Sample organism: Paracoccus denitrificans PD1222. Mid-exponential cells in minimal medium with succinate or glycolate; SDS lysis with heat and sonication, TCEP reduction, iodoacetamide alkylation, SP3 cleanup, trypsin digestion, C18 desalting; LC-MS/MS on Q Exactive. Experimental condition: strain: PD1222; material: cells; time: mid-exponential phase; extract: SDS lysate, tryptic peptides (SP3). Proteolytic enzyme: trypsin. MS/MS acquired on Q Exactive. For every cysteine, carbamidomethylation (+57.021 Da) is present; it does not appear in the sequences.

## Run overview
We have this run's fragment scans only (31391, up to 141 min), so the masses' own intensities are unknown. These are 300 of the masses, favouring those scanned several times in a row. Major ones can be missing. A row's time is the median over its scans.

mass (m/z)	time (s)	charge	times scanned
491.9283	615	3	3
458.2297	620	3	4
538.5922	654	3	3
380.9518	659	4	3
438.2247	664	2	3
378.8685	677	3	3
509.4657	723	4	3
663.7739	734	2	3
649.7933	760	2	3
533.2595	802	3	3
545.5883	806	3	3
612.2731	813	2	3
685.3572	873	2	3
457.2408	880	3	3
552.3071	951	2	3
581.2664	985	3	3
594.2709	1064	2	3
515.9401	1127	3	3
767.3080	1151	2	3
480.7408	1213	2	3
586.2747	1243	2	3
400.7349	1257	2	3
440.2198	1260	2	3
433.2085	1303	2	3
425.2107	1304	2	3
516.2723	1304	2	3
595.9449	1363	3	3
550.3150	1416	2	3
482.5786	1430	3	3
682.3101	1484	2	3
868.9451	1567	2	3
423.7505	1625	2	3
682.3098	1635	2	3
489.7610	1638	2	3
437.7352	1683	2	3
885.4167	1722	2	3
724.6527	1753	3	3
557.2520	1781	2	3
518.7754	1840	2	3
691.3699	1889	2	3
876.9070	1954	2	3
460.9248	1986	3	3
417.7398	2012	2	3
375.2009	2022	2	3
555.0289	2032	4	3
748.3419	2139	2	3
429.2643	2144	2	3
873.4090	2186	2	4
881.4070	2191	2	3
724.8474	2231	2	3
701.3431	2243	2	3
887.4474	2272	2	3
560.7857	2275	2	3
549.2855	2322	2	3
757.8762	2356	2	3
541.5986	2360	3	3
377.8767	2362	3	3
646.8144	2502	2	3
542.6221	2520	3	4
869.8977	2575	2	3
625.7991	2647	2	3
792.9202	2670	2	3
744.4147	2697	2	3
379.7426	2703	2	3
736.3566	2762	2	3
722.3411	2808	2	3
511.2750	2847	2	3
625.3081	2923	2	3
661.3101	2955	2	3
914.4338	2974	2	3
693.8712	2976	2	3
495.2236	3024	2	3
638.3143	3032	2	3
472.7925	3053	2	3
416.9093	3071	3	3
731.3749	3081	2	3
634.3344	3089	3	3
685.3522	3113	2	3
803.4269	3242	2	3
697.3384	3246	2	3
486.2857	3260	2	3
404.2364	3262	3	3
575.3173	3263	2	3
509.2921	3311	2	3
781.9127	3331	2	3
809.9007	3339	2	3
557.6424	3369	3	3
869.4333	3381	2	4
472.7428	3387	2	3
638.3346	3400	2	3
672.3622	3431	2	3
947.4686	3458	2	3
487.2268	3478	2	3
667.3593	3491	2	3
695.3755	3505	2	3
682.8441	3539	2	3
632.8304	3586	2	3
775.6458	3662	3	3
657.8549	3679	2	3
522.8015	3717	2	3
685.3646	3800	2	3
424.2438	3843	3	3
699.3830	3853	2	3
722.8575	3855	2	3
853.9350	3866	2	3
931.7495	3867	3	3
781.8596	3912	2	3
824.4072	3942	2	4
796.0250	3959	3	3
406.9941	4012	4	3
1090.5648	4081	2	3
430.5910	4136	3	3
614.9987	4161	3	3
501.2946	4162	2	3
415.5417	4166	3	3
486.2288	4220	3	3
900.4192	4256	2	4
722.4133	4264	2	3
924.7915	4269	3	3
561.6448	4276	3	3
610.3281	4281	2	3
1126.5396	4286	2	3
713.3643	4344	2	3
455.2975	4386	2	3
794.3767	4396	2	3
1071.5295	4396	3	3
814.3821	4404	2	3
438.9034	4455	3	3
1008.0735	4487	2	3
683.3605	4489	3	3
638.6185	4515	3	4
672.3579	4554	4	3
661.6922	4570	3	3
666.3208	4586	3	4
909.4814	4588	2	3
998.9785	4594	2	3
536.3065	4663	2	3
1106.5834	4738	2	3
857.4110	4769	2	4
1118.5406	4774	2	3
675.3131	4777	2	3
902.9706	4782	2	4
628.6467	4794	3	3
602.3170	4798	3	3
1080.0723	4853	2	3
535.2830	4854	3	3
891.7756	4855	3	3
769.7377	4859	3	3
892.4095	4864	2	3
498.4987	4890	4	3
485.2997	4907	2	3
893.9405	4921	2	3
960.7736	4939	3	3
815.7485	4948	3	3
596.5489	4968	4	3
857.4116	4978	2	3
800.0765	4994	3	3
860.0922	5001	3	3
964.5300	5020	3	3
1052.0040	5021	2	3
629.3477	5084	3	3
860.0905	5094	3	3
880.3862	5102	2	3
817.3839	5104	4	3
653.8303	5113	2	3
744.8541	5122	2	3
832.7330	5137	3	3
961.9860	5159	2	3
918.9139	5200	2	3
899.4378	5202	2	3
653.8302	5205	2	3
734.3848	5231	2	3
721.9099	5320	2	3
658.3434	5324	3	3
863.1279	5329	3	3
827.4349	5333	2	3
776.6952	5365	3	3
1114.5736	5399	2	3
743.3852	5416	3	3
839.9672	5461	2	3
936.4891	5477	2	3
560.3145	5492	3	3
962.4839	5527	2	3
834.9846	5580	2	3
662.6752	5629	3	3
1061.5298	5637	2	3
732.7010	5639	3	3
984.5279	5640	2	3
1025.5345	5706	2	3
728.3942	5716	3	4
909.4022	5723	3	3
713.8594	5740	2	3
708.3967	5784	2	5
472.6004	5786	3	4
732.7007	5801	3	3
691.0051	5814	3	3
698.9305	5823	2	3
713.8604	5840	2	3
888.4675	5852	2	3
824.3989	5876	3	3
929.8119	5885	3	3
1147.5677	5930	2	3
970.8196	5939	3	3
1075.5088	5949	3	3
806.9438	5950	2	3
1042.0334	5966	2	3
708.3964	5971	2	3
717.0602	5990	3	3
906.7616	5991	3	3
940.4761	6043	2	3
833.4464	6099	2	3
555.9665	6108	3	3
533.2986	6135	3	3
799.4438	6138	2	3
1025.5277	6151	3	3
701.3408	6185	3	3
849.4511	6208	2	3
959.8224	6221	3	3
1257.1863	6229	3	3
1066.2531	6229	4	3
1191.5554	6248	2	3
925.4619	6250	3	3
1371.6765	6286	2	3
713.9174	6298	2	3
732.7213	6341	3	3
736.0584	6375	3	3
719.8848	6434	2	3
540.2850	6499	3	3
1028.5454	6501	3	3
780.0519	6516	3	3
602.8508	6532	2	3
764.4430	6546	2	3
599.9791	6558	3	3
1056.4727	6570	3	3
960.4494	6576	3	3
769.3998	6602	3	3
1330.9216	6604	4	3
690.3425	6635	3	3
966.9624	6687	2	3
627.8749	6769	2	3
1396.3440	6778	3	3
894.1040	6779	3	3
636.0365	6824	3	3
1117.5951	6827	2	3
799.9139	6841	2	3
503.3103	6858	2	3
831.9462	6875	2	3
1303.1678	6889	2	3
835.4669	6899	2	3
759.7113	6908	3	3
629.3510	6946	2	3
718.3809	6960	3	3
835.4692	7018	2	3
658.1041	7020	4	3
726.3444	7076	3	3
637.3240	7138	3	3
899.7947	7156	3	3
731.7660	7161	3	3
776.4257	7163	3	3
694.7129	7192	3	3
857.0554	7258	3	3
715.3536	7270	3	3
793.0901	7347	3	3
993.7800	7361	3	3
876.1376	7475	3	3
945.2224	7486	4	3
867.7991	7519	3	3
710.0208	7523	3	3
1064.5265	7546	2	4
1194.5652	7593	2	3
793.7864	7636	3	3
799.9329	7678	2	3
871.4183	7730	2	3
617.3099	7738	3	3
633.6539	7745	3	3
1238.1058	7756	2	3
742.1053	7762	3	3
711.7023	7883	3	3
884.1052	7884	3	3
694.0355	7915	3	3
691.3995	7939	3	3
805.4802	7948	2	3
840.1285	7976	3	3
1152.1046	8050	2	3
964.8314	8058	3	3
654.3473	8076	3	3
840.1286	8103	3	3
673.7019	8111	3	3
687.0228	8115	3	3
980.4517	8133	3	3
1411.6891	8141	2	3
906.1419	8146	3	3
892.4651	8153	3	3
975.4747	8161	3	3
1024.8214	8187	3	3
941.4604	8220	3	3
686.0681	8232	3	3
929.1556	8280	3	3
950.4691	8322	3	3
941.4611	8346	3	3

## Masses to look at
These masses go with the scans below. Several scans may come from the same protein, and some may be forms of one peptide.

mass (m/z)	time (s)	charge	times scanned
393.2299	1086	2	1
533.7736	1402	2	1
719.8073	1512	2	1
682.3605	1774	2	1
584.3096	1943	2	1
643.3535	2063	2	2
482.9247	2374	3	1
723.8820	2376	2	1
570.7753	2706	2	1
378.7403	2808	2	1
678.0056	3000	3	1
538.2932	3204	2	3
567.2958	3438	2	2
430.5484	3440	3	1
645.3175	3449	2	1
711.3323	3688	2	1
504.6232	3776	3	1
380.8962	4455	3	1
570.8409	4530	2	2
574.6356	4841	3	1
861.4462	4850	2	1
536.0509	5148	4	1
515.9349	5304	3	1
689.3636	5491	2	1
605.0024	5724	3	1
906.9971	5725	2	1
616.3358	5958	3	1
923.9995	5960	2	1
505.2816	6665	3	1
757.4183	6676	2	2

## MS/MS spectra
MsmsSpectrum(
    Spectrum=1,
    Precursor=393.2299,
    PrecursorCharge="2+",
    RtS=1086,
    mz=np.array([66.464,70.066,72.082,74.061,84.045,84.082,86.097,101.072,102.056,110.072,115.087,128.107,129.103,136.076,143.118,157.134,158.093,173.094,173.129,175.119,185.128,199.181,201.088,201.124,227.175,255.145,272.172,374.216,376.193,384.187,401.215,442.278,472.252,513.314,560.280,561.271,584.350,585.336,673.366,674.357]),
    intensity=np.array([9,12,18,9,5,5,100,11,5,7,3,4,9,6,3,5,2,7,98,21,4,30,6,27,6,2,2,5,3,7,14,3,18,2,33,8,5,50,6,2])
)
Annotated peaks:
y1	175.119
y3	401.215
y4	472.252
y5	585.336
b2	201.124
y1-NH3	158.093
y3-NH3	384.187
a1	74.061
a2	173.129
int(IA-CO)	157.134
int(IA)	185.128
immonium P	70.066
immonium V	72.082
immonium E-H2O	84.045
immonium L/I	86.097
immonium E	102.056
Hits:
1. TVIAPER, secure
Source protein: Peptidase M16 domain protein (Pden_2715, A1B5K5)

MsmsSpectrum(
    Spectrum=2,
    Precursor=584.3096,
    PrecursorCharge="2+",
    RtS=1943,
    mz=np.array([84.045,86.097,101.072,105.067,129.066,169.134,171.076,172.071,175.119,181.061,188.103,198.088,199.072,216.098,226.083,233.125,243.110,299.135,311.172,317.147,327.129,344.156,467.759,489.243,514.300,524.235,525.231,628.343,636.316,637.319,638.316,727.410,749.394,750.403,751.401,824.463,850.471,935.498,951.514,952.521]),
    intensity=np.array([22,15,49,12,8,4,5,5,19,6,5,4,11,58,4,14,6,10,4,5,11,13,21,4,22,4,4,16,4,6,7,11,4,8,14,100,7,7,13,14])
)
Annotated peaks:
y1	175.119
y4	514.300
y5	628.343
y6	727.410
y7	824.463
y8	952.521
b2	216.098
b3	344.156
y8-NH3	935.498
y8-H2O++	467.759
b2-H2O	198.088
b2-NH3	199.072
b3-NH3	327.129
b6-H2O	636.316
a2	188.103
int(NQ)	243.110
int(PVN)	311.172
immonium E-H2O	84.045
immonium L/I	86.097
immonium Q	101.072
Hits:
1. TNQPVNPLER, secure
Source protein: Glyoxalase/bleomycin resistance protein/dioxygenase (Pden_0191, A1AYG3)

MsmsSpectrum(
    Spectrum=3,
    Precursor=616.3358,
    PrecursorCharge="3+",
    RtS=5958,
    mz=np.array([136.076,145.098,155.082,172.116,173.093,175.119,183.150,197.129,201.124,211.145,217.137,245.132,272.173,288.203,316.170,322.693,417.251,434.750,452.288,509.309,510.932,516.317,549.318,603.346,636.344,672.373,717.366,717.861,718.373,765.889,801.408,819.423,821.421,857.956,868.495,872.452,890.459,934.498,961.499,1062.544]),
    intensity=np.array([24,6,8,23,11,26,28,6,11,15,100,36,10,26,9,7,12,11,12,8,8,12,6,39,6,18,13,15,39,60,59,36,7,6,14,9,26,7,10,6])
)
Annotated peaks:
y1	175.119
y2	288.203
y3	417.251
y4	516.317
y5	603.346
y6	718.373
y7	819.423
y8	890.459
y9	961.499
y10	1062.544
b2	211.145
b4	452.288
b5	509.309
b6	672.373
y7-H2O	801.408
y8-H2O	872.452
b8-H2O	868.495
a2	183.150
int(TA-CO)	145.098
int(TA-H2O)	155.082
int(TA)	173.093
immonium Y	136.076
Hits:
1. PILQGYLTAATDSVEIR, secure
Source protein: Adenylate cyclase (Pden_0074, A1AY47)

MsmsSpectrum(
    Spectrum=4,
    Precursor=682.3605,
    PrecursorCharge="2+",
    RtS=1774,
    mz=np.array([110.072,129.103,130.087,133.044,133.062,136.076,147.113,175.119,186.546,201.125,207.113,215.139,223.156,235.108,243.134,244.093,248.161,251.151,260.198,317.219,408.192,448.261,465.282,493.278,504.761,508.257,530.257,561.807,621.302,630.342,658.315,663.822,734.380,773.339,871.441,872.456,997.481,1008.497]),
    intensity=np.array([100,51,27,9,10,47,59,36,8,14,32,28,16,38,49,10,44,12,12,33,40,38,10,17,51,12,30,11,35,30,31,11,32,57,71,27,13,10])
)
Annotated peaks:
y1	147.113
y2	248.161
y3	408.192
y5	621.302
y6	734.380
y7	871.441
y8	1008.497
y8++	504.761
b2	243.134
b4	493.278
b5	630.342
y1-H2O	129.103
y1-NH3	130.087
a2	215.139
a4	465.282
int(LH-CO)	223.156
int(LH)	251.151
immonium H	110.072
immonium C(cam)	133.044
Hits:
1. LELHHINVCTK, secure
Source protein: Glyoxalase/bleomycin resistance protein/dioxygenase (Pden_0191, A1AYG3)

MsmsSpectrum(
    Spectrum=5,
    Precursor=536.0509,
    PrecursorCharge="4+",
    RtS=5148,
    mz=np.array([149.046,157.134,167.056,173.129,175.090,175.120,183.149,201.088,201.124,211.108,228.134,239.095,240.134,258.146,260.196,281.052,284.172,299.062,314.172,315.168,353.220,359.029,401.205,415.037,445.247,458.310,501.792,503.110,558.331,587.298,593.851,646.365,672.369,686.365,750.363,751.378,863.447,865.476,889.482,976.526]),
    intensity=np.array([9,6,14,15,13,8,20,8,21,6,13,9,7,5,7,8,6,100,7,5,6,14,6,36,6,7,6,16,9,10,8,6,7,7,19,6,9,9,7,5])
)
Annotated peaks:
y1	175.120
y6	646.365
y8	889.482
y8++	445.247
y9++	501.792
y10++	558.331
y11++	593.851
a2	175.090
Hits:
1. AMPIDLSNLALLDKNGKATR, probable
Source protein: Large ribosomal subunit protein uL24 (rplX, A1B038)
Probable co-eluting peptide: VQSIAELLYGM[Oxidation]VHK (3+, m/z 535.29): b2 228.134, y2 284.172, b3 315.168, y5 587.298, y6 750.363, y7 863.447, y8 976.526

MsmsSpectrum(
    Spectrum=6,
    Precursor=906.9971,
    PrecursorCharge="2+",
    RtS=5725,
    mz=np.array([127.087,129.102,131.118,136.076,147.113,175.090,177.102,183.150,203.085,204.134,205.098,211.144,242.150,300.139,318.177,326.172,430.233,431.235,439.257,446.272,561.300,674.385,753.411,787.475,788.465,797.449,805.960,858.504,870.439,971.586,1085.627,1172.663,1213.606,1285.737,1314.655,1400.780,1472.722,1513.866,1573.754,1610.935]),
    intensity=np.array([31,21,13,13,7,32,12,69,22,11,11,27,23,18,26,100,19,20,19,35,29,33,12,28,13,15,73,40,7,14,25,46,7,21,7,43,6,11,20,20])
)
Annotated peaks:
y1	147.113
y2	204.134
y3	318.177
y4	446.272
y5	561.300
y6	674.385
y7	787.475
y8	858.504
y9	971.586
y10	1085.627
y11	1172.663
y12	1285.737
y13	1400.780
y14	1513.866
y15++	805.960
b2	203.085
b3	300.139
y1-H2O	129.102
y15-NH3++	797.449
a2	175.090
int(PI-CO)	183.150
int(PI)	211.144
int(PID)	326.172
int(PIDL)	439.257
Hits:
1. AMPIDLSNLALLDKNGK, secure
Source protein: Large ribosomal subunit protein uL24 (rplX, A1B038)

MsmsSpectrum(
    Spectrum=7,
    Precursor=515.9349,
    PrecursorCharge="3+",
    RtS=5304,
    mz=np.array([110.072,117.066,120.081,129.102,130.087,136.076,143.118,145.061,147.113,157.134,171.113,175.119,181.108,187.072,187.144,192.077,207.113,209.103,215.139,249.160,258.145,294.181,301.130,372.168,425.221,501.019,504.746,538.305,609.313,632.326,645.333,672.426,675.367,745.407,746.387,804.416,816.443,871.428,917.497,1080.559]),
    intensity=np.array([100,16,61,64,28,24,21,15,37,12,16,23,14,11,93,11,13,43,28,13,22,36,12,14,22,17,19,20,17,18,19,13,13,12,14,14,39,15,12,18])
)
Annotated peaks:
y1	147.113
y2	294.181
y3	425.221
y4	538.305
y5	675.367
y6	804.416
y7	917.497
y8	1080.559
y9++	609.313
b2	145.061
b3	258.145
b8	871.428
b9++	504.746
y1-H2O	129.102
y1-NH3	130.087
a2	117.066
int(GI-CO)	143.118
int(GI)	171.113
int(AH-CO)	181.108
int(AH)	209.103
int(HY)	301.130
int(AHY)	372.168
immonium H	110.072
immonium F	120.081
immonium Y	136.076
Hits:
1. SGIAHYLEHLMFK, secure
Source protein: Peptidase M16 domain protein (Pden_2715, A1B5K5)

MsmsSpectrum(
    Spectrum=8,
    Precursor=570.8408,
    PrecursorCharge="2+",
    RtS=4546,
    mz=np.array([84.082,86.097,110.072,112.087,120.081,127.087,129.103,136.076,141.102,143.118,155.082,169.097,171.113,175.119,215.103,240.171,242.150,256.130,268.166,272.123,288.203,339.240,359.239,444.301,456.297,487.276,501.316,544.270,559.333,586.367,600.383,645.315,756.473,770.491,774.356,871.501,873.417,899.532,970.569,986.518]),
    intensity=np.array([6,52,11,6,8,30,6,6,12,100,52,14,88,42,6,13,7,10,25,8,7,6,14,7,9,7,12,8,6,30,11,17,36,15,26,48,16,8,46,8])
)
Annotated peaks:
y1	175.119
y2	288.203
y3	359.239
y5	586.367
y7	756.473
y8	871.501
y9	970.569
b2	171.113
a2	143.118
int(VD)	215.103
int(VDG)	272.123
immonium L/I	86.097
immonium R-NH3	112.087
Hits:
1. AVVDGINIAIR, secure
Source protein: Large ribosomal subunit protein uL24 (rplX, A1B038)
Probable co-eluting peptide: VAAEGLVGVAVR (2+, m/z 570.84): b3 242.150, y5 501.316, y6 600.383, y8 770.491, y9 899.532

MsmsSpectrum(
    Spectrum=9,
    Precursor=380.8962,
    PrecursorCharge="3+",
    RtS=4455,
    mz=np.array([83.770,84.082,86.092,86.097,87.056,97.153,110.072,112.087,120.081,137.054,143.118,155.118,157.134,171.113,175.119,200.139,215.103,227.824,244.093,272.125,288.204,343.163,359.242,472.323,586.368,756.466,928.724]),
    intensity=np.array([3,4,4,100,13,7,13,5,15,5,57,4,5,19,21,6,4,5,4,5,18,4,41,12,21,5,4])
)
Same neutral mass as scan 8, in a different charge state, but 2 min earlier. The peaks in common include scan 8's b2, y1, y2, y3, y5 and y7.
Annotated peaks:
y1	175.119
y2	288.204
y3	359.242
y4	472.323
y5	586.368
y7	756.466
b2	171.113
a2	143.118
int(VD)	215.103
int(VDG)	272.125
immonium L/I	86.097
immonium N	87.056
immonium R-NH3	112.087
Hits:
1. AVVDGINIAIR, secure
Source protein: Large ribosomal subunit protein uL24 (rplX, A1B038)

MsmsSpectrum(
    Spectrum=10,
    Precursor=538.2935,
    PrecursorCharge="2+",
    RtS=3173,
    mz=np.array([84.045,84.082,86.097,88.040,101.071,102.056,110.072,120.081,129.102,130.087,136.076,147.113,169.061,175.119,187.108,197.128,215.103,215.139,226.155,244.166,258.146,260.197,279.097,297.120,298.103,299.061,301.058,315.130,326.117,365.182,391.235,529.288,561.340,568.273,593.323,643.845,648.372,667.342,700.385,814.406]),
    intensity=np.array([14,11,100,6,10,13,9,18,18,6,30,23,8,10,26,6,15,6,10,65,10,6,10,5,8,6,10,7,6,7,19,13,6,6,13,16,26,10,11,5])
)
Annotated peaks:
y1	147.113
y2	244.166
y3	391.235
y5	561.340
y6	648.372
b3	315.130
y1-H2O	129.102
y1-NH3	130.087
y2-H2O	226.155
b2-NH3	169.061
b3-H2O	297.120
b3-NH3	298.103
b6-H2O	568.273
b7-H2O	667.342
b8-H2O	814.406
a1	101.071
precursor-H2O++	529.288
int(SAV)	258.146
immonium E-H2O	84.045
immonium K-NH3	84.082
immonium L/I	86.097
immonium E	102.056
immonium F	120.081
Hits:
1. QGEISAVFPK, secure
Source protein: Large ribosomal subunit protein uL24 (rplX, A1B038)

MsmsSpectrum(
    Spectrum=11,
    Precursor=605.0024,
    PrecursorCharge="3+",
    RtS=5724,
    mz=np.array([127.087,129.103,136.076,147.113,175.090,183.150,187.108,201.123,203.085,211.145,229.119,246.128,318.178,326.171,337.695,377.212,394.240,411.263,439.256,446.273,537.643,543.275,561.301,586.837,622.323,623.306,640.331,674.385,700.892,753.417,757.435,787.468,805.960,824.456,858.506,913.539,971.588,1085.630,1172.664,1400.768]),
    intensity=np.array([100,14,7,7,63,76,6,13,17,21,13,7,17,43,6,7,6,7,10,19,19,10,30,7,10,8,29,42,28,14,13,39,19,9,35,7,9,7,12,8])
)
The same neutral mass as scan 6, in a different charge state and at about the same time. The peaks in common include that scan's y6, y7, y8, y9, y10, y11, y13 and y15++.
Annotated peaks:
y1	147.113
y3	318.178
y4	446.273
y5	561.301
y6	674.385
y6++	337.695
y7	787.468
y7++	394.240
y8	858.506
y9	971.588
y10	1085.630
y11	1172.664
y11++	586.837
y13	1400.768
y13++	700.892
y14++	757.435
y15++	805.960
y15+++	537.643
b2	203.085
y1-H2O	129.103
y2-NH3	187.108
a2	175.090
int(PI-CO)	183.150
int(LS)	201.123
int(PI)	211.145
int(ID)	229.119
int(PID)	326.171
int(PIDL)	439.256
int(PIDLSN)	640.331
Hits:
1. AMPIDLSNLALLDKNGK, secure
Source protein: Large ribosomal subunit protein uL24 (rplX, A1B038)

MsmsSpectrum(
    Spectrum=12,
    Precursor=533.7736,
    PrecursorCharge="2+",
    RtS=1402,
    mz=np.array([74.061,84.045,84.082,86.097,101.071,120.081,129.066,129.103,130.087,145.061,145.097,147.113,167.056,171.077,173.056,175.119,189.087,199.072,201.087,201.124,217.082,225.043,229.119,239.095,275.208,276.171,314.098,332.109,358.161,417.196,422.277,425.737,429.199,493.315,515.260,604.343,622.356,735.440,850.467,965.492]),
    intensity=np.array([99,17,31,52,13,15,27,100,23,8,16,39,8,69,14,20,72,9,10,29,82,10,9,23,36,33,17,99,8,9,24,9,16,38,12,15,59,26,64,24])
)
Annotated peaks:
y1	147.113
y2	275.208
y3	422.277
y4	493.315
y5	622.356
y6	735.440
y7	850.467
y7++	425.737
y8	965.492
b2	217.082
b3	332.109
y1-H2O	129.103
y1-NH3	130.087
y5-H2O	604.343
b2-H2O	199.072
b3-H2O	314.098
a1	74.061
a2	189.087
int(EA)	201.087
int(DI-CO)	201.124
int(DI)	229.119
int(FK)	276.171
int(DIE)	358.161
int(DIEA)	429.199
immonium E-H2O	84.045
immonium K-NH3	84.082
immonium L/I	86.097
immonium F	120.081
Hits:
1. TDDIEAFKK, secure
Source protein: Glyoxalase/bleomycin resistance protein/dioxygenase (Pden_0191, A1AYG3)

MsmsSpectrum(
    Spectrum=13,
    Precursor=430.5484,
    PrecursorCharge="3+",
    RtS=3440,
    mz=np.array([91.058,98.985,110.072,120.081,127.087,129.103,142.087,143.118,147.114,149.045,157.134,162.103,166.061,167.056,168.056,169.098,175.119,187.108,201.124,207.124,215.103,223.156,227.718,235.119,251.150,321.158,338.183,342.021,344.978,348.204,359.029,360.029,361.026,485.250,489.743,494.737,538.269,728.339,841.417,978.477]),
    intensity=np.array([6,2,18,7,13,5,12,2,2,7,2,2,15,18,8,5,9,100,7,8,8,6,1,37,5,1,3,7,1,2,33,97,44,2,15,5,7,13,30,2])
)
Annotated peaks:
y1	175.119
y2	338.183
y3	485.250
y5	728.339
y6	841.417
y7	978.477
y7++	489.743
y8++	538.269
b2	215.103
y2-NH3	321.158
a2	187.108
int(PHL)	348.204
immonium H	110.072
immonium F	120.081
Hits:
1. DVPHLNEFYR, secure
Source protein: Glyoxalase/bleomycin resistance protein/dioxygenase (Pden_0191, A1AYG3)

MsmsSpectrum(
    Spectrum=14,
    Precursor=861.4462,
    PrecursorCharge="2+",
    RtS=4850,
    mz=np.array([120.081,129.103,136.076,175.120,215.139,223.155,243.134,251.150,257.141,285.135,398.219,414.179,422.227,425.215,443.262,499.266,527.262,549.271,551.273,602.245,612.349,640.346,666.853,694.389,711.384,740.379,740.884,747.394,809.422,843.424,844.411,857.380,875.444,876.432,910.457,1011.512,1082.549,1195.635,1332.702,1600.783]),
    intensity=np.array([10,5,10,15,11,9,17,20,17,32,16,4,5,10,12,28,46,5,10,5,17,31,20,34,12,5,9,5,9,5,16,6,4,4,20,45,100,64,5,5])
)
Annotated peaks:
y1	175.120
y3	425.215
y6	694.389
y7	809.422
y8	910.457
y9	1011.512
y10	1082.549
y11	1195.635
y12	1332.702
y12++	666.853
y13++	740.379
b2	243.134
b4	527.262
b5	640.346
b6	711.384
a2	215.139
a4	499.266
a5	612.349
int(HL-CO)	223.155
int(HL)	251.150
int(FH-CO)	257.141
int(FH)	285.135
int(FHL)	398.219
int(EFH)	414.179
immonium F	120.081
immonium Y	136.076
y13++ isotope	740.884
Hits:
1. IEFHLATTDLGVSYR, secure
Source protein: Glyoxalase/bleomycin resistance protein/dioxygenase (Pden_0191, A1AYG3)

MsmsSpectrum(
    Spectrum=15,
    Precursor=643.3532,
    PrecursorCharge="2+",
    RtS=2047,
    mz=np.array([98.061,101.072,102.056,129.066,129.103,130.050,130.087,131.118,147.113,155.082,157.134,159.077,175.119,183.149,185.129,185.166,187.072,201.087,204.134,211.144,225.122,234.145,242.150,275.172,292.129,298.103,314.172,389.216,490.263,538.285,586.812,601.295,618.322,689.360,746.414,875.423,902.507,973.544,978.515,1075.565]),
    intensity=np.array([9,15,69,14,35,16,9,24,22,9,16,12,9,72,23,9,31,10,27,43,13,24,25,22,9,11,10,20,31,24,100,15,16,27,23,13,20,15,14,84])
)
Annotated peaks:
y1	147.113
y2	234.145
y10	978.515
y11	1075.565
y11++	538.285
y12++	586.812
b2	211.144
y1-H2O	129.103
y1-NH3	130.087
a2	183.149
immonium E	102.056
Hits:
1. LPPGAATTTLESK, probable
Source protein: Thioesterase domain-containing protein (Pden_2725, A1B5L5)

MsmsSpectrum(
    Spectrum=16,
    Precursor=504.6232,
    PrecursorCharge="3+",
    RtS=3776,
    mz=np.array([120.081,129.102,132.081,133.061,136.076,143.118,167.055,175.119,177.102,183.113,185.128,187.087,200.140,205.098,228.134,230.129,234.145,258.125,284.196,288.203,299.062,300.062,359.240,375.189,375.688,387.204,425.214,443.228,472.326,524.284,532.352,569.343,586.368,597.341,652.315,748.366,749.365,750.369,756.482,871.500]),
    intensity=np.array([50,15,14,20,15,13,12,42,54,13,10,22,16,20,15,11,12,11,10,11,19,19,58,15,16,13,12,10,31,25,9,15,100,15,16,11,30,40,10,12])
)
Compared with scan 8, the neutral mass is about 371.18 Da heavier. Recurring here: scan 8's y1, y2, y3, y5 and y8.
Annotated peaks:
y1	175.119
y2	288.203
y3	359.240
y4	472.326
y5	586.368
y8	871.500
b4	443.228
y5-NH3	569.343
b4-H2O	425.214
b5-H2O	524.284
Hits:
1. ENKAVVDGINIAIR, secure
Source protein: Large ribosomal subunit protein uL24 (rplX, A1B038)

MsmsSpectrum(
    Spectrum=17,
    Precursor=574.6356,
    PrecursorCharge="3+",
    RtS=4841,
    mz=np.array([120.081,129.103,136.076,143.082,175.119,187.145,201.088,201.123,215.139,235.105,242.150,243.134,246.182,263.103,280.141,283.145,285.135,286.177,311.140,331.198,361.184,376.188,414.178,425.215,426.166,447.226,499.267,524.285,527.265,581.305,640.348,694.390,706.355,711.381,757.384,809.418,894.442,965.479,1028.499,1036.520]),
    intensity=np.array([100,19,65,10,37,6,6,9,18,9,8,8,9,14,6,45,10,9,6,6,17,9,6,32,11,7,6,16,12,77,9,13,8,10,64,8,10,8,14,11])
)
The same neutral mass as scan 14, in a different charge state and at about the same time. The peaks in common include scan 14's b2, b4, b5, b6, y1, y3, y6 and y7.
Annotated peaks:
y1	175.119
y3	425.215
y4	524.285
y5	581.305
y6	694.390
y7	809.418
b2	243.134
b4	527.265
b5	640.348
b6	711.381
b9	1028.499
y8-NH3++	447.226
a2	215.139
a4	499.267
int(FH)	285.135
int(LAT)	286.177
int(EFH)	414.178
immonium F	120.081
immonium Y	136.076
Hits:
1. IEFHLATTDLGVSYR, secure
Source protein: Glyoxalase/bleomycin resistance protein/dioxygenase (Pden_0191, A1AYG3)
Probable co-eluting peptide: FYDFLAAHPAIDADR (3+, m/z 574.61): b2 311.140, y3 361.184, b3 426.166, y7 757.384, y8 894.442, y9 965.479, y10 1036.520

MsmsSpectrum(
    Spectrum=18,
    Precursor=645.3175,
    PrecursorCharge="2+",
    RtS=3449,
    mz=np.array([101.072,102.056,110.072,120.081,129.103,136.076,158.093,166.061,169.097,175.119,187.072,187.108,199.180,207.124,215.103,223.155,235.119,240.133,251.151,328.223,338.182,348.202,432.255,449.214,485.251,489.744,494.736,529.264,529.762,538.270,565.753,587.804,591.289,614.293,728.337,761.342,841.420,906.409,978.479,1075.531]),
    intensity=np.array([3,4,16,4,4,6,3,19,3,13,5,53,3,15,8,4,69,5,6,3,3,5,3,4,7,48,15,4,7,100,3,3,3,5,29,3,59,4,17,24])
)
The same neutral mass as scan 13, at another charge and at about the same time. The peaks in common include that scan's y1, y2, y3, y5, y6, y7, y7++ and y8++.
Annotated peaks:
y1	175.119
y2	338.182
y3	485.251
y4	614.293
y5	728.337
y6	841.420
y7	978.479
y7++	489.744
y8	1075.531
y8++	538.270
y9++	587.804
b2	215.103
b4	449.214
y1-NH3	158.093
y8-H2O++	529.264
a2	187.108
int(PH-CO)	207.124
int(HL-CO)	223.155
int(PH)	235.119
int(HL)	251.151
int(PHL)	348.202
int(PHLNE)	591.289
immonium E	102.056
immonium H	110.072
immonium F	120.081
immonium Y	136.076
Hits:
1. DVPHLNEFYR, secure
Source protein: Glyoxalase/bleomycin resistance protein/dioxygenase (Pden_0191, A1AYG3)

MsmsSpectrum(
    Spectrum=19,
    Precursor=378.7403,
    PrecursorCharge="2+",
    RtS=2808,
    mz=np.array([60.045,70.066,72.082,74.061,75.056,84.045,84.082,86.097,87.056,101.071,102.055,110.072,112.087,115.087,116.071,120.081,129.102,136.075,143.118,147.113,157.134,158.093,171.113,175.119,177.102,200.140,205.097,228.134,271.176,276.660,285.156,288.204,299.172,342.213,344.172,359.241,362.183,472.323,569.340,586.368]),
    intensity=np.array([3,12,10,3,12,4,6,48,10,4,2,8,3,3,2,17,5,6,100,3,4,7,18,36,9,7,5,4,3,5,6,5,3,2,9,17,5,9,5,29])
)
Annotated peaks:
y1	175.119
y2	288.204
y3	359.241
y4	472.323
y5	586.368
b2	171.113
b3	285.156
y1-NH3	158.093
y2-NH3	271.176
y3-NH3	342.213
y5-NH3	569.340
a2	143.118
int(IN-CO)	200.140
int(IN)	228.134
int(NIA)	299.172
immonium L/I	86.097
immonium N	87.056
immonium R-NH3	112.087
Hits:
1. GINIAIR, uncertain
2. GLNLAIR, uncertain
The sequence fits with Ile and with Leu.
Source protein: Large ribosomal subunit protein uL24 (rplX, A1B038)

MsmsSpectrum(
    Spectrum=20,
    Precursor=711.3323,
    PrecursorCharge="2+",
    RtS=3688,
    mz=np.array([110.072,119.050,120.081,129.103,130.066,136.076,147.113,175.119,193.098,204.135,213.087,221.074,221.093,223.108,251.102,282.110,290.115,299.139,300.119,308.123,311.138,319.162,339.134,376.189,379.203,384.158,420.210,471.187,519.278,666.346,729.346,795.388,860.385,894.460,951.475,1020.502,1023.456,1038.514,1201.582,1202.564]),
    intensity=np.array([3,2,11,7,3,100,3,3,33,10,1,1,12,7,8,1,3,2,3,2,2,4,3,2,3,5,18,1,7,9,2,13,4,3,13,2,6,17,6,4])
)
Annotated peaks:
y1	147.113
y2	204.135
y3	319.162
y4	420.210
y5	519.278
y6	666.346
y7	795.388
y8	894.460
y9	951.475
y10	1038.514
y11	1201.582
b2	221.093
b3	384.158
b4	471.187
y1-H2O	129.103
y10-H2O	1020.502
a2	193.098
int(YS-CO)	223.108
int(YS)	251.102
int(YSG-H2O)	290.115
int(YSG)	308.123
int(VEF)	376.189
immonium F	120.081
immonium Y	136.076
Hits:
1. GYYSGVEFVTDGK, secure
Source protein: Glyoxalase/bleomycin resistance protein/dioxygenase (Pden_0191, A1AYG3)

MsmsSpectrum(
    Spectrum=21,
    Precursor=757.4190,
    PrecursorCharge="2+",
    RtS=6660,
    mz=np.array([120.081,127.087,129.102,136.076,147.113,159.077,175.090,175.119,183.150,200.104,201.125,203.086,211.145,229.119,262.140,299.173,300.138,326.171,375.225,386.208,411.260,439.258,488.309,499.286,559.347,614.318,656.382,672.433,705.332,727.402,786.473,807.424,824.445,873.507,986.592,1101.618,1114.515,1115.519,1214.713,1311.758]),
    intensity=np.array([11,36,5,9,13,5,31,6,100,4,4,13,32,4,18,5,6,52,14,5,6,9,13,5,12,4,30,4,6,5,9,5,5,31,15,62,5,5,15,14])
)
Relative to scan 6, the neutral mass is about 299.16 Da lighter. Recurring here: scan 6's b2, b3 and y1. Moved by the same mass: that scan's y5 to 262.140 (y2 here), y6 to 375.225 (y3 here), y7 to 488.309 (y4 here), y8 to 559.347 (y5 here), y9 to 672.433 (y6 here).
Annotated peaks:
y1	147.113
y2	262.140
y3	375.225
y4	488.309
y5	559.347
y6	672.433
y7	786.473
y8	873.507
y9	986.592
y10	1101.618
y11	1214.713
y12	1311.758
y12++	656.382
b2	203.086
b3	300.138
y1-H2O	129.102
a2	175.090
int(PI-CO)	183.150
int(LS)	201.125
int(PI)	211.145
int(ID)	229.119
int(NLA)	299.173
int(PID)	326.171
int(PIDL)	439.258
Hits:
1. AMPIDLSNLALLDK, secure
Source protein: Large ribosomal subunit protein uL24 (rplX, A1B038)

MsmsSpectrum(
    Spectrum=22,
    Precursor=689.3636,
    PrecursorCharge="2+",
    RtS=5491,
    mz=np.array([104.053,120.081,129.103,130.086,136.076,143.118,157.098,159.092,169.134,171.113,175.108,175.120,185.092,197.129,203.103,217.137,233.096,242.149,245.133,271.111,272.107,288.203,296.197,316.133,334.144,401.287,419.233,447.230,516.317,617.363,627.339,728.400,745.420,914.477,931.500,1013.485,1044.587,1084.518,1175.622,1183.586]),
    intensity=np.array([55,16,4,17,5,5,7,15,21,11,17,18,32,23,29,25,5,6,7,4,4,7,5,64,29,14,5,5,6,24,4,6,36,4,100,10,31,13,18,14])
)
Annotated peaks:
y1	175.120
y2	288.203
y3	401.287
y4	516.317
y5	617.363
y6	745.420
y7	931.500
y8	1044.587
y9	1175.622
b2	203.103
b3	334.144
b4	447.230
y6-NH3	728.400
y7-NH3	914.477
b2-H2O	185.092
b3-H2O	316.133
a2	175.108
a4	419.233
int(MI-CO)	217.137
int(TM)	233.096
int(MI)	245.133
immonium M	104.053
immonium W	159.092
Hits:
1. TTMIWQTDILR, secure
Source protein: Thioesterase domain-containing protein (Pden_2725, A1B5L5)

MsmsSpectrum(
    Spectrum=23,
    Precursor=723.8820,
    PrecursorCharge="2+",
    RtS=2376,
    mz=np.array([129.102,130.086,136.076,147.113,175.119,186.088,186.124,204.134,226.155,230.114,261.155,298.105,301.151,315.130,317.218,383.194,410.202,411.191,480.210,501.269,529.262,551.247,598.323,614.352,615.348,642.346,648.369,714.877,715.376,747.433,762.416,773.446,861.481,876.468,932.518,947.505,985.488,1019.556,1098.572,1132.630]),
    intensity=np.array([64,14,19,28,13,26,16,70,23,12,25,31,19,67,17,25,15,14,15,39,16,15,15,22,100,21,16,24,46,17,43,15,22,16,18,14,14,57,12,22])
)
Compared with scan 10, the neutral mass is about 371.18 Da heavier. Shared peaks include scan 10's b3 and y1. Shifted by that mass: that scan's y2 to 615.348 (y5 here), y3 to 762.416 (y6 here), y5 to 932.518 (y8 here), y6 to 1019.556 (y9 here).
Annotated peaks:
y1	147.113
y2	261.155
y5	615.348
y6	762.416
y7	861.481
y8	932.518
y9	1019.556
y10	1132.630
b2	186.088
b3	315.130
y1-H2O	129.102
y1-NH3	130.086
y4-NH3	501.269
y5-NH3	598.323
b3-NH3	298.105
b4-H2O	410.202
b4-NH3	411.191
precursor-H2O++	714.877
precursor-NH3++	715.376
int(PK)	226.155
Hits:
1. QGEISAVFPKENK, secure
Source protein: Large ribosomal subunit protein uL24 (rplX, A1B038)

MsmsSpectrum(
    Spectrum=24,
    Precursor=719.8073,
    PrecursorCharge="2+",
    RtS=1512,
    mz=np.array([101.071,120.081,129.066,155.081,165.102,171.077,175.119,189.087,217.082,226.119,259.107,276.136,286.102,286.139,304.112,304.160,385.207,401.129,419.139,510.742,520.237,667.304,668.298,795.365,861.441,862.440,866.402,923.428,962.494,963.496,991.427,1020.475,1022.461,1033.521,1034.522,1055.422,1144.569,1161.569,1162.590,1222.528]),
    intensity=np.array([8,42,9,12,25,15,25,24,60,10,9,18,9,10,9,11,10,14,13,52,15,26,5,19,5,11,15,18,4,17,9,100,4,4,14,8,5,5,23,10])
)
Annotated peaks:
y1	175.119
y2	304.160
y4	520.237
y5	667.304
y6	795.365
y7	866.402
y8	923.428
y9	1020.475
y9++	510.742
y11	1222.528
b2	217.082
b3	304.112
b4	419.139
b3-H2O	286.102
b4-H2O	401.129
a2	189.087
int(GA)	129.066
int(PG)	155.081
int(PGA)	226.119
int(QF)	276.136
immonium Q	101.071
immonium F	120.081
Hits:
1. TDSDPGAQFSEER, secure
Source protein: Peptidase M16 domain protein (Pden_2715, A1B5K5)

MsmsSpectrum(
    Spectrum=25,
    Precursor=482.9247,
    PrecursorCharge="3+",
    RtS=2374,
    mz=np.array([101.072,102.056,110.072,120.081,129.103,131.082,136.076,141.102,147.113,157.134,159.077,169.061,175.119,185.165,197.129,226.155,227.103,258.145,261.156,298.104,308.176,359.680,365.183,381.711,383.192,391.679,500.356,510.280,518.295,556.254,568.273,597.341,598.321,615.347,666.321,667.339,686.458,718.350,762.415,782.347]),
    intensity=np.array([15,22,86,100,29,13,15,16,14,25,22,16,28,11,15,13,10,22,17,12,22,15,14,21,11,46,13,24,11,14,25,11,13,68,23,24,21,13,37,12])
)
Same neutral mass as scan 23, in a different charge state and at about the same time. The peaks in common include scan 23's y1, y2, y5 and y6.
Annotated peaks:
y1	147.113
y2	261.156
y2++	131.082
y4	518.295
y5	615.347
y5++	308.176
y6	762.415
y6++	381.711
y9++	510.280
y1-H2O	129.103
y5-H2O	597.341
y5-NH3	598.321
b2-NH3	169.061
b3-NH3	298.104
b6-H2O	568.273
b7-H2O	667.339
a1	101.072
int(SA)	159.077
int(PK)	226.155
int(KE)	258.145
immonium E	102.056
immonium F	120.081
Hits:
1. QGEISAVFPKENK, secure
Source protein: Large ribosomal subunit protein uL24 (rplX, A1B038)

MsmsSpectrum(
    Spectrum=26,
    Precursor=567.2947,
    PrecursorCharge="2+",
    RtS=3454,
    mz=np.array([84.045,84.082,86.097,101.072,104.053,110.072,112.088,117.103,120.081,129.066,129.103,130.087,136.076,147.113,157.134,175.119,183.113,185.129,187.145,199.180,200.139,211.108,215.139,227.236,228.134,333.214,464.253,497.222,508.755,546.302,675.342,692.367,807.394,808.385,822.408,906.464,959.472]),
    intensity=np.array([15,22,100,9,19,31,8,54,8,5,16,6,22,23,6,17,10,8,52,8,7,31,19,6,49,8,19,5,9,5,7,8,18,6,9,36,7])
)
Annotated peaks:
y1	147.113
y3	333.214
y4	464.253
y6	692.367
y7	807.394
y8	906.464
b2	228.134
y1-H2O	129.103
y1-NH3	130.087
y6-NH3	675.342
y9-H2O++	508.755
b2-NH3	211.108
a2	200.139
immonium Q-NH3	84.045
immonium K-NH3	84.082
immonium L/I	86.097
immonium Q	101.072
immonium M	104.053
Hits:
1. VQVDDIMSVK, secure
Source protein: MiaB-like tRNA modifying enzyme (Pden_0396, A1AZ16)

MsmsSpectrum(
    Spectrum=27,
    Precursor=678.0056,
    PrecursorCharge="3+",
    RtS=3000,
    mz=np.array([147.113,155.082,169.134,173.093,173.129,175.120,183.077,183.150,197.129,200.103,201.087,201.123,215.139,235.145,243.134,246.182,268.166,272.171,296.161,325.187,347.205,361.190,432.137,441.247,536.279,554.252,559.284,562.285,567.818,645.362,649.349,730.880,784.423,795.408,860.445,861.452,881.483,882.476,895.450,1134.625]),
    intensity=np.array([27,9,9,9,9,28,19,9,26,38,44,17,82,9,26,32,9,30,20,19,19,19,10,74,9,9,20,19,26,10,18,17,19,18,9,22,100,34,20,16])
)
Annotated peaks:
y1	175.120
y3	347.205
y5	559.284
y7	784.423
y8	881.483
y8++	441.247
y11	1134.625
y11++	567.818
y12++	649.349
y13++	730.880
y14++	795.408
y16++	895.450
b2	243.134
b3-H2O	296.161
b5-H2O	554.252
a2	215.139
int(GP)	155.082
int(PV-CO)	169.134
int(AT)	173.093
int(AE-H2O)	183.077
int(PV)	197.129
int(AE)	201.087
Hits:
1. ELAEEYYGPVPPKPDATR, secure
Source protein: Peptidase M16 domain protein (Pden_2715, A1B5K5)

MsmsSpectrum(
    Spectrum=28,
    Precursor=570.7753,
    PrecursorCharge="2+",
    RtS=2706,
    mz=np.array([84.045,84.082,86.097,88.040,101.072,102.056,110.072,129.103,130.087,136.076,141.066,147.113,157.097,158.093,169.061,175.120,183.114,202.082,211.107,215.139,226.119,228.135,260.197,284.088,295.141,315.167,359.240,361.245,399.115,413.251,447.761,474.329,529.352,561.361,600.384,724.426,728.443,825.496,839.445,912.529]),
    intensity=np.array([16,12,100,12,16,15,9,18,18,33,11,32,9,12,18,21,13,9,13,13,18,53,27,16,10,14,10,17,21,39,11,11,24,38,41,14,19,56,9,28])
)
Annotated peaks:
y1	147.113
y2	260.197
y3	361.245
y4	474.329
y5	561.361
y6	724.426
y7	839.445
y1-H2O	129.103
y1-NH3	130.087
b2-H2O	169.061
b3-H2O	284.088
b4-H2O	399.115
a1	102.056
int(LT)	215.139
immonium E-H2O	84.045
immonium K-NH3	84.082
immonium L/I	86.097
immonium D	88.040
immonium Y	136.076
Hits:
1. EGDDYSLTLK, secure
Source protein: Adenylate cyclase (Pden_0074, A1AY47)
Probable co-eluting peptide: LNSPQAGLALR (2+, m/z 570.33): y1 175.120, b2 228.135, b3 315.167, y3 359.240, y6 600.384, y7 728.443, y8 825.496, y9 912.529

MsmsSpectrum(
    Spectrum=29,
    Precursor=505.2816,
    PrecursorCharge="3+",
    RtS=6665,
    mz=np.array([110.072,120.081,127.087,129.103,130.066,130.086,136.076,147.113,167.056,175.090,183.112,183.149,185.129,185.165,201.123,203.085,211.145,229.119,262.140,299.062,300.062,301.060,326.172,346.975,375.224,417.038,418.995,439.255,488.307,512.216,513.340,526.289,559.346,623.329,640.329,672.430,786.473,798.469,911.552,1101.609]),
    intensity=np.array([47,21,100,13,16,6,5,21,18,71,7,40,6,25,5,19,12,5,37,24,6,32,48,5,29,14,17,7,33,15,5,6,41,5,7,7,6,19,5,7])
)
The same neutral mass as scan 21, in a different charge state and at about the same time. Recurring here: scan 21's y1, y2, y3, y4, y5, y6, y7 and y10.
Annotated peaks:
y1	147.113
y2	262.140
y3	375.224
y4	488.307
y5	559.346
y6	672.430
y7	786.473
y10	1101.609
b2	203.085
y1-H2O	129.103
y1-NH3	130.086
b6-H2O	623.329
a2	175.090
int(PID)	326.172
int(PIDL)	439.255
int(PIDLS)	526.289
int(PIDLSN)	640.329
Hits:
1. AMPIDLSNLALLDK, secure
Source protein: Large ribosomal subunit protein uL24 (rplX, A1B038)

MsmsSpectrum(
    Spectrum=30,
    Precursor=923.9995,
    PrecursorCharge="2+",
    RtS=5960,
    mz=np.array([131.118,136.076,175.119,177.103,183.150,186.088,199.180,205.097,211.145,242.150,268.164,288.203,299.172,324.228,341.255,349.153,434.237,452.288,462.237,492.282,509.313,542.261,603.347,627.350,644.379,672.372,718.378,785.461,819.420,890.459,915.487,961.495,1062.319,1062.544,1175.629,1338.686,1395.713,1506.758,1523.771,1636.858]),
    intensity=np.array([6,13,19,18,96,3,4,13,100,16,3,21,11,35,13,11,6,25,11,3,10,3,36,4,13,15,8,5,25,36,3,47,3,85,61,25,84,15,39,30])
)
The same neutral mass as scan 3, in a different charge state and at about the same time. Shared peaks include scan 3's y1, y2, y5, y6, y7, y8, y9 and y10.
Annotated peaks:
y1	175.119
y2	288.203
y5	603.347
y6	718.378
y7	819.420
y8	890.459
y9	961.495
y10	1062.544
y11	1175.629
y12	1338.686
y13	1395.713
y14	1523.771
y15	1636.858
b2	211.145
b3	324.228
b4	452.288
b5	509.313
b6	672.372
b7	785.461
y14-NH3	1506.758
b5-NH3	492.282
a2	183.150
a6	644.379
precursor-NH3++	915.487
int(QG)	186.088
int(LQ)	242.150
int(LQG)	299.172
int(QGY)	349.153
int(LQGY)	462.237
immonium Y	136.076
Hits:
1. PILQGYLTAATDSVEIR, secure
Source protein: Adenylate cyclase (Pden_0074, A1AY47)

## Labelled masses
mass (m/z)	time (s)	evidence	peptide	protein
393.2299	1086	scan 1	TVIAPER	Peptidase M16 domain protein (A1B5K5)
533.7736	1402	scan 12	TDDIEAFKK	Glyoxalase/bleomycin resistance protein/dioxygenase (A1AYG3)
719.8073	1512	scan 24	TDSDPGAQFSEER	Peptidase M16 domain protein (A1B5K5)
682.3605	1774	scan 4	LELHHINVCTK	Glyoxalase/bleomycin resistance protein/dioxygenase (A1AYG3)
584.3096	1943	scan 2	TNQPVNPLER	Glyoxalase/bleomycin resistance protein/dioxygenase (A1AYG3)
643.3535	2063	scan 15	LPPGAATTTLESK	Thioesterase domain-containing protein (A1B5L5)
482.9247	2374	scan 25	QGEISAVFPKENK	rplX
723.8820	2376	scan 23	QGEISAVFPKENK	rplX
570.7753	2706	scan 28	EGDDYSLTLK	Adenylate cyclase (A1AY47)
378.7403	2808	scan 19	GINIAIR (I or L uncertain)	rplX
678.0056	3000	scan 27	ELAEEYYGPVPPKPDATR	Peptidase M16 domain protein (A1B5K5)
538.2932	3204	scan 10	QGEISAVFPK	rplX
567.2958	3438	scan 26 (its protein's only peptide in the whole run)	VQVDDIMSVK	MiaB-like tRNA modifying enzyme (A1AZ16) (rests on one peptide)
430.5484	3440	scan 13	DVPHLNEFYR	Glyoxalase/bleomycin resistance protein/dioxygenase (A1AYG3)
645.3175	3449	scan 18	DVPHLNEFYR	Glyoxalase/bleomycin resistance protein/dioxygenase (A1AYG3)
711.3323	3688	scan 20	GYYSGVEFVTDGK	Glyoxalase/bleomycin resistance protein/dioxygenase (A1AYG3)
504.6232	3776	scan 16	ENKAVVDGINIAIR	rplX
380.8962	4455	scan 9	AVVDGINIAIR	rplX
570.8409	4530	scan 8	AVVDGINIAIR	rplX
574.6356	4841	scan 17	IEFHLATTDLGVSYR	Glyoxalase/bleomycin resistance protein/dioxygenase (A1AYG3)
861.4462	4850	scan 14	IEFHLATTDLGVSYR	Glyoxalase/bleomycin resistance protein/dioxygenase (A1AYG3)
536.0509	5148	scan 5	AMPIDLSNLALLDKNGKATR	rplX
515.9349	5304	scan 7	SGIAHYLEHLMFK	Peptidase M16 domain protein (A1B5K5)
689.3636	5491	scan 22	TTMIWQTDILR	Thioesterase domain-containing protein (A1B5L5)
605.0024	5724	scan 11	AMPIDLSNLALLDKNGK	rplX
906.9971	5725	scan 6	AMPIDLSNLALLDKNGK	rplX
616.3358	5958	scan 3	PILQGYLTAATDSVEIR	Adenylate cyclase (A1AY47)
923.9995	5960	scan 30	PILQGYLTAATDSVEIR	Adenylate cyclase (A1AY47)
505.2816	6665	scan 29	AMPIDLSNLALLDK	rplX
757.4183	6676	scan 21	AMPIDLSNLALLDK	rplX

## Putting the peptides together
- Scans 1, 7, 24 and 27: 4 peptides of Peptidase M16 domain protein (Pden_2715, A1B5K5). These scans cover residues 67-79, 156-168, 225-242 and 272-278 of its 472 residues.
- Scans 2, 4, 12, 13, 14, 17, 18 and 20: 6 peptides of Glyoxalase/bleomycin resistance protein/dioxygenase (Pden_0191, A1AYG3). These scans cover residues 3-23, 43-80 and 87-95 of its 137 residues.
- Scans 3, 28 and 30: 2 peptides of Adenylate cyclase (Pden_0074, A1AY47). These scans cover residues 22-38 and 42-51 of its 151 residues.
- Scans 5, 6, 8, 9, 10, 11, 16, 19, 21, 23, 25 and 29: 8 peptides of Large ribosomal subunit protein uL24 (rplX, A1B038). These scans cover residues 22-45 and 61-80 of its 101 residues.
- Scans 15 and 22: 2 peptides of Thioesterase domain-containing protein (Pden_2725, A1B5L5). These scans cover residues 70-82 and 107-117 of its 139 residues.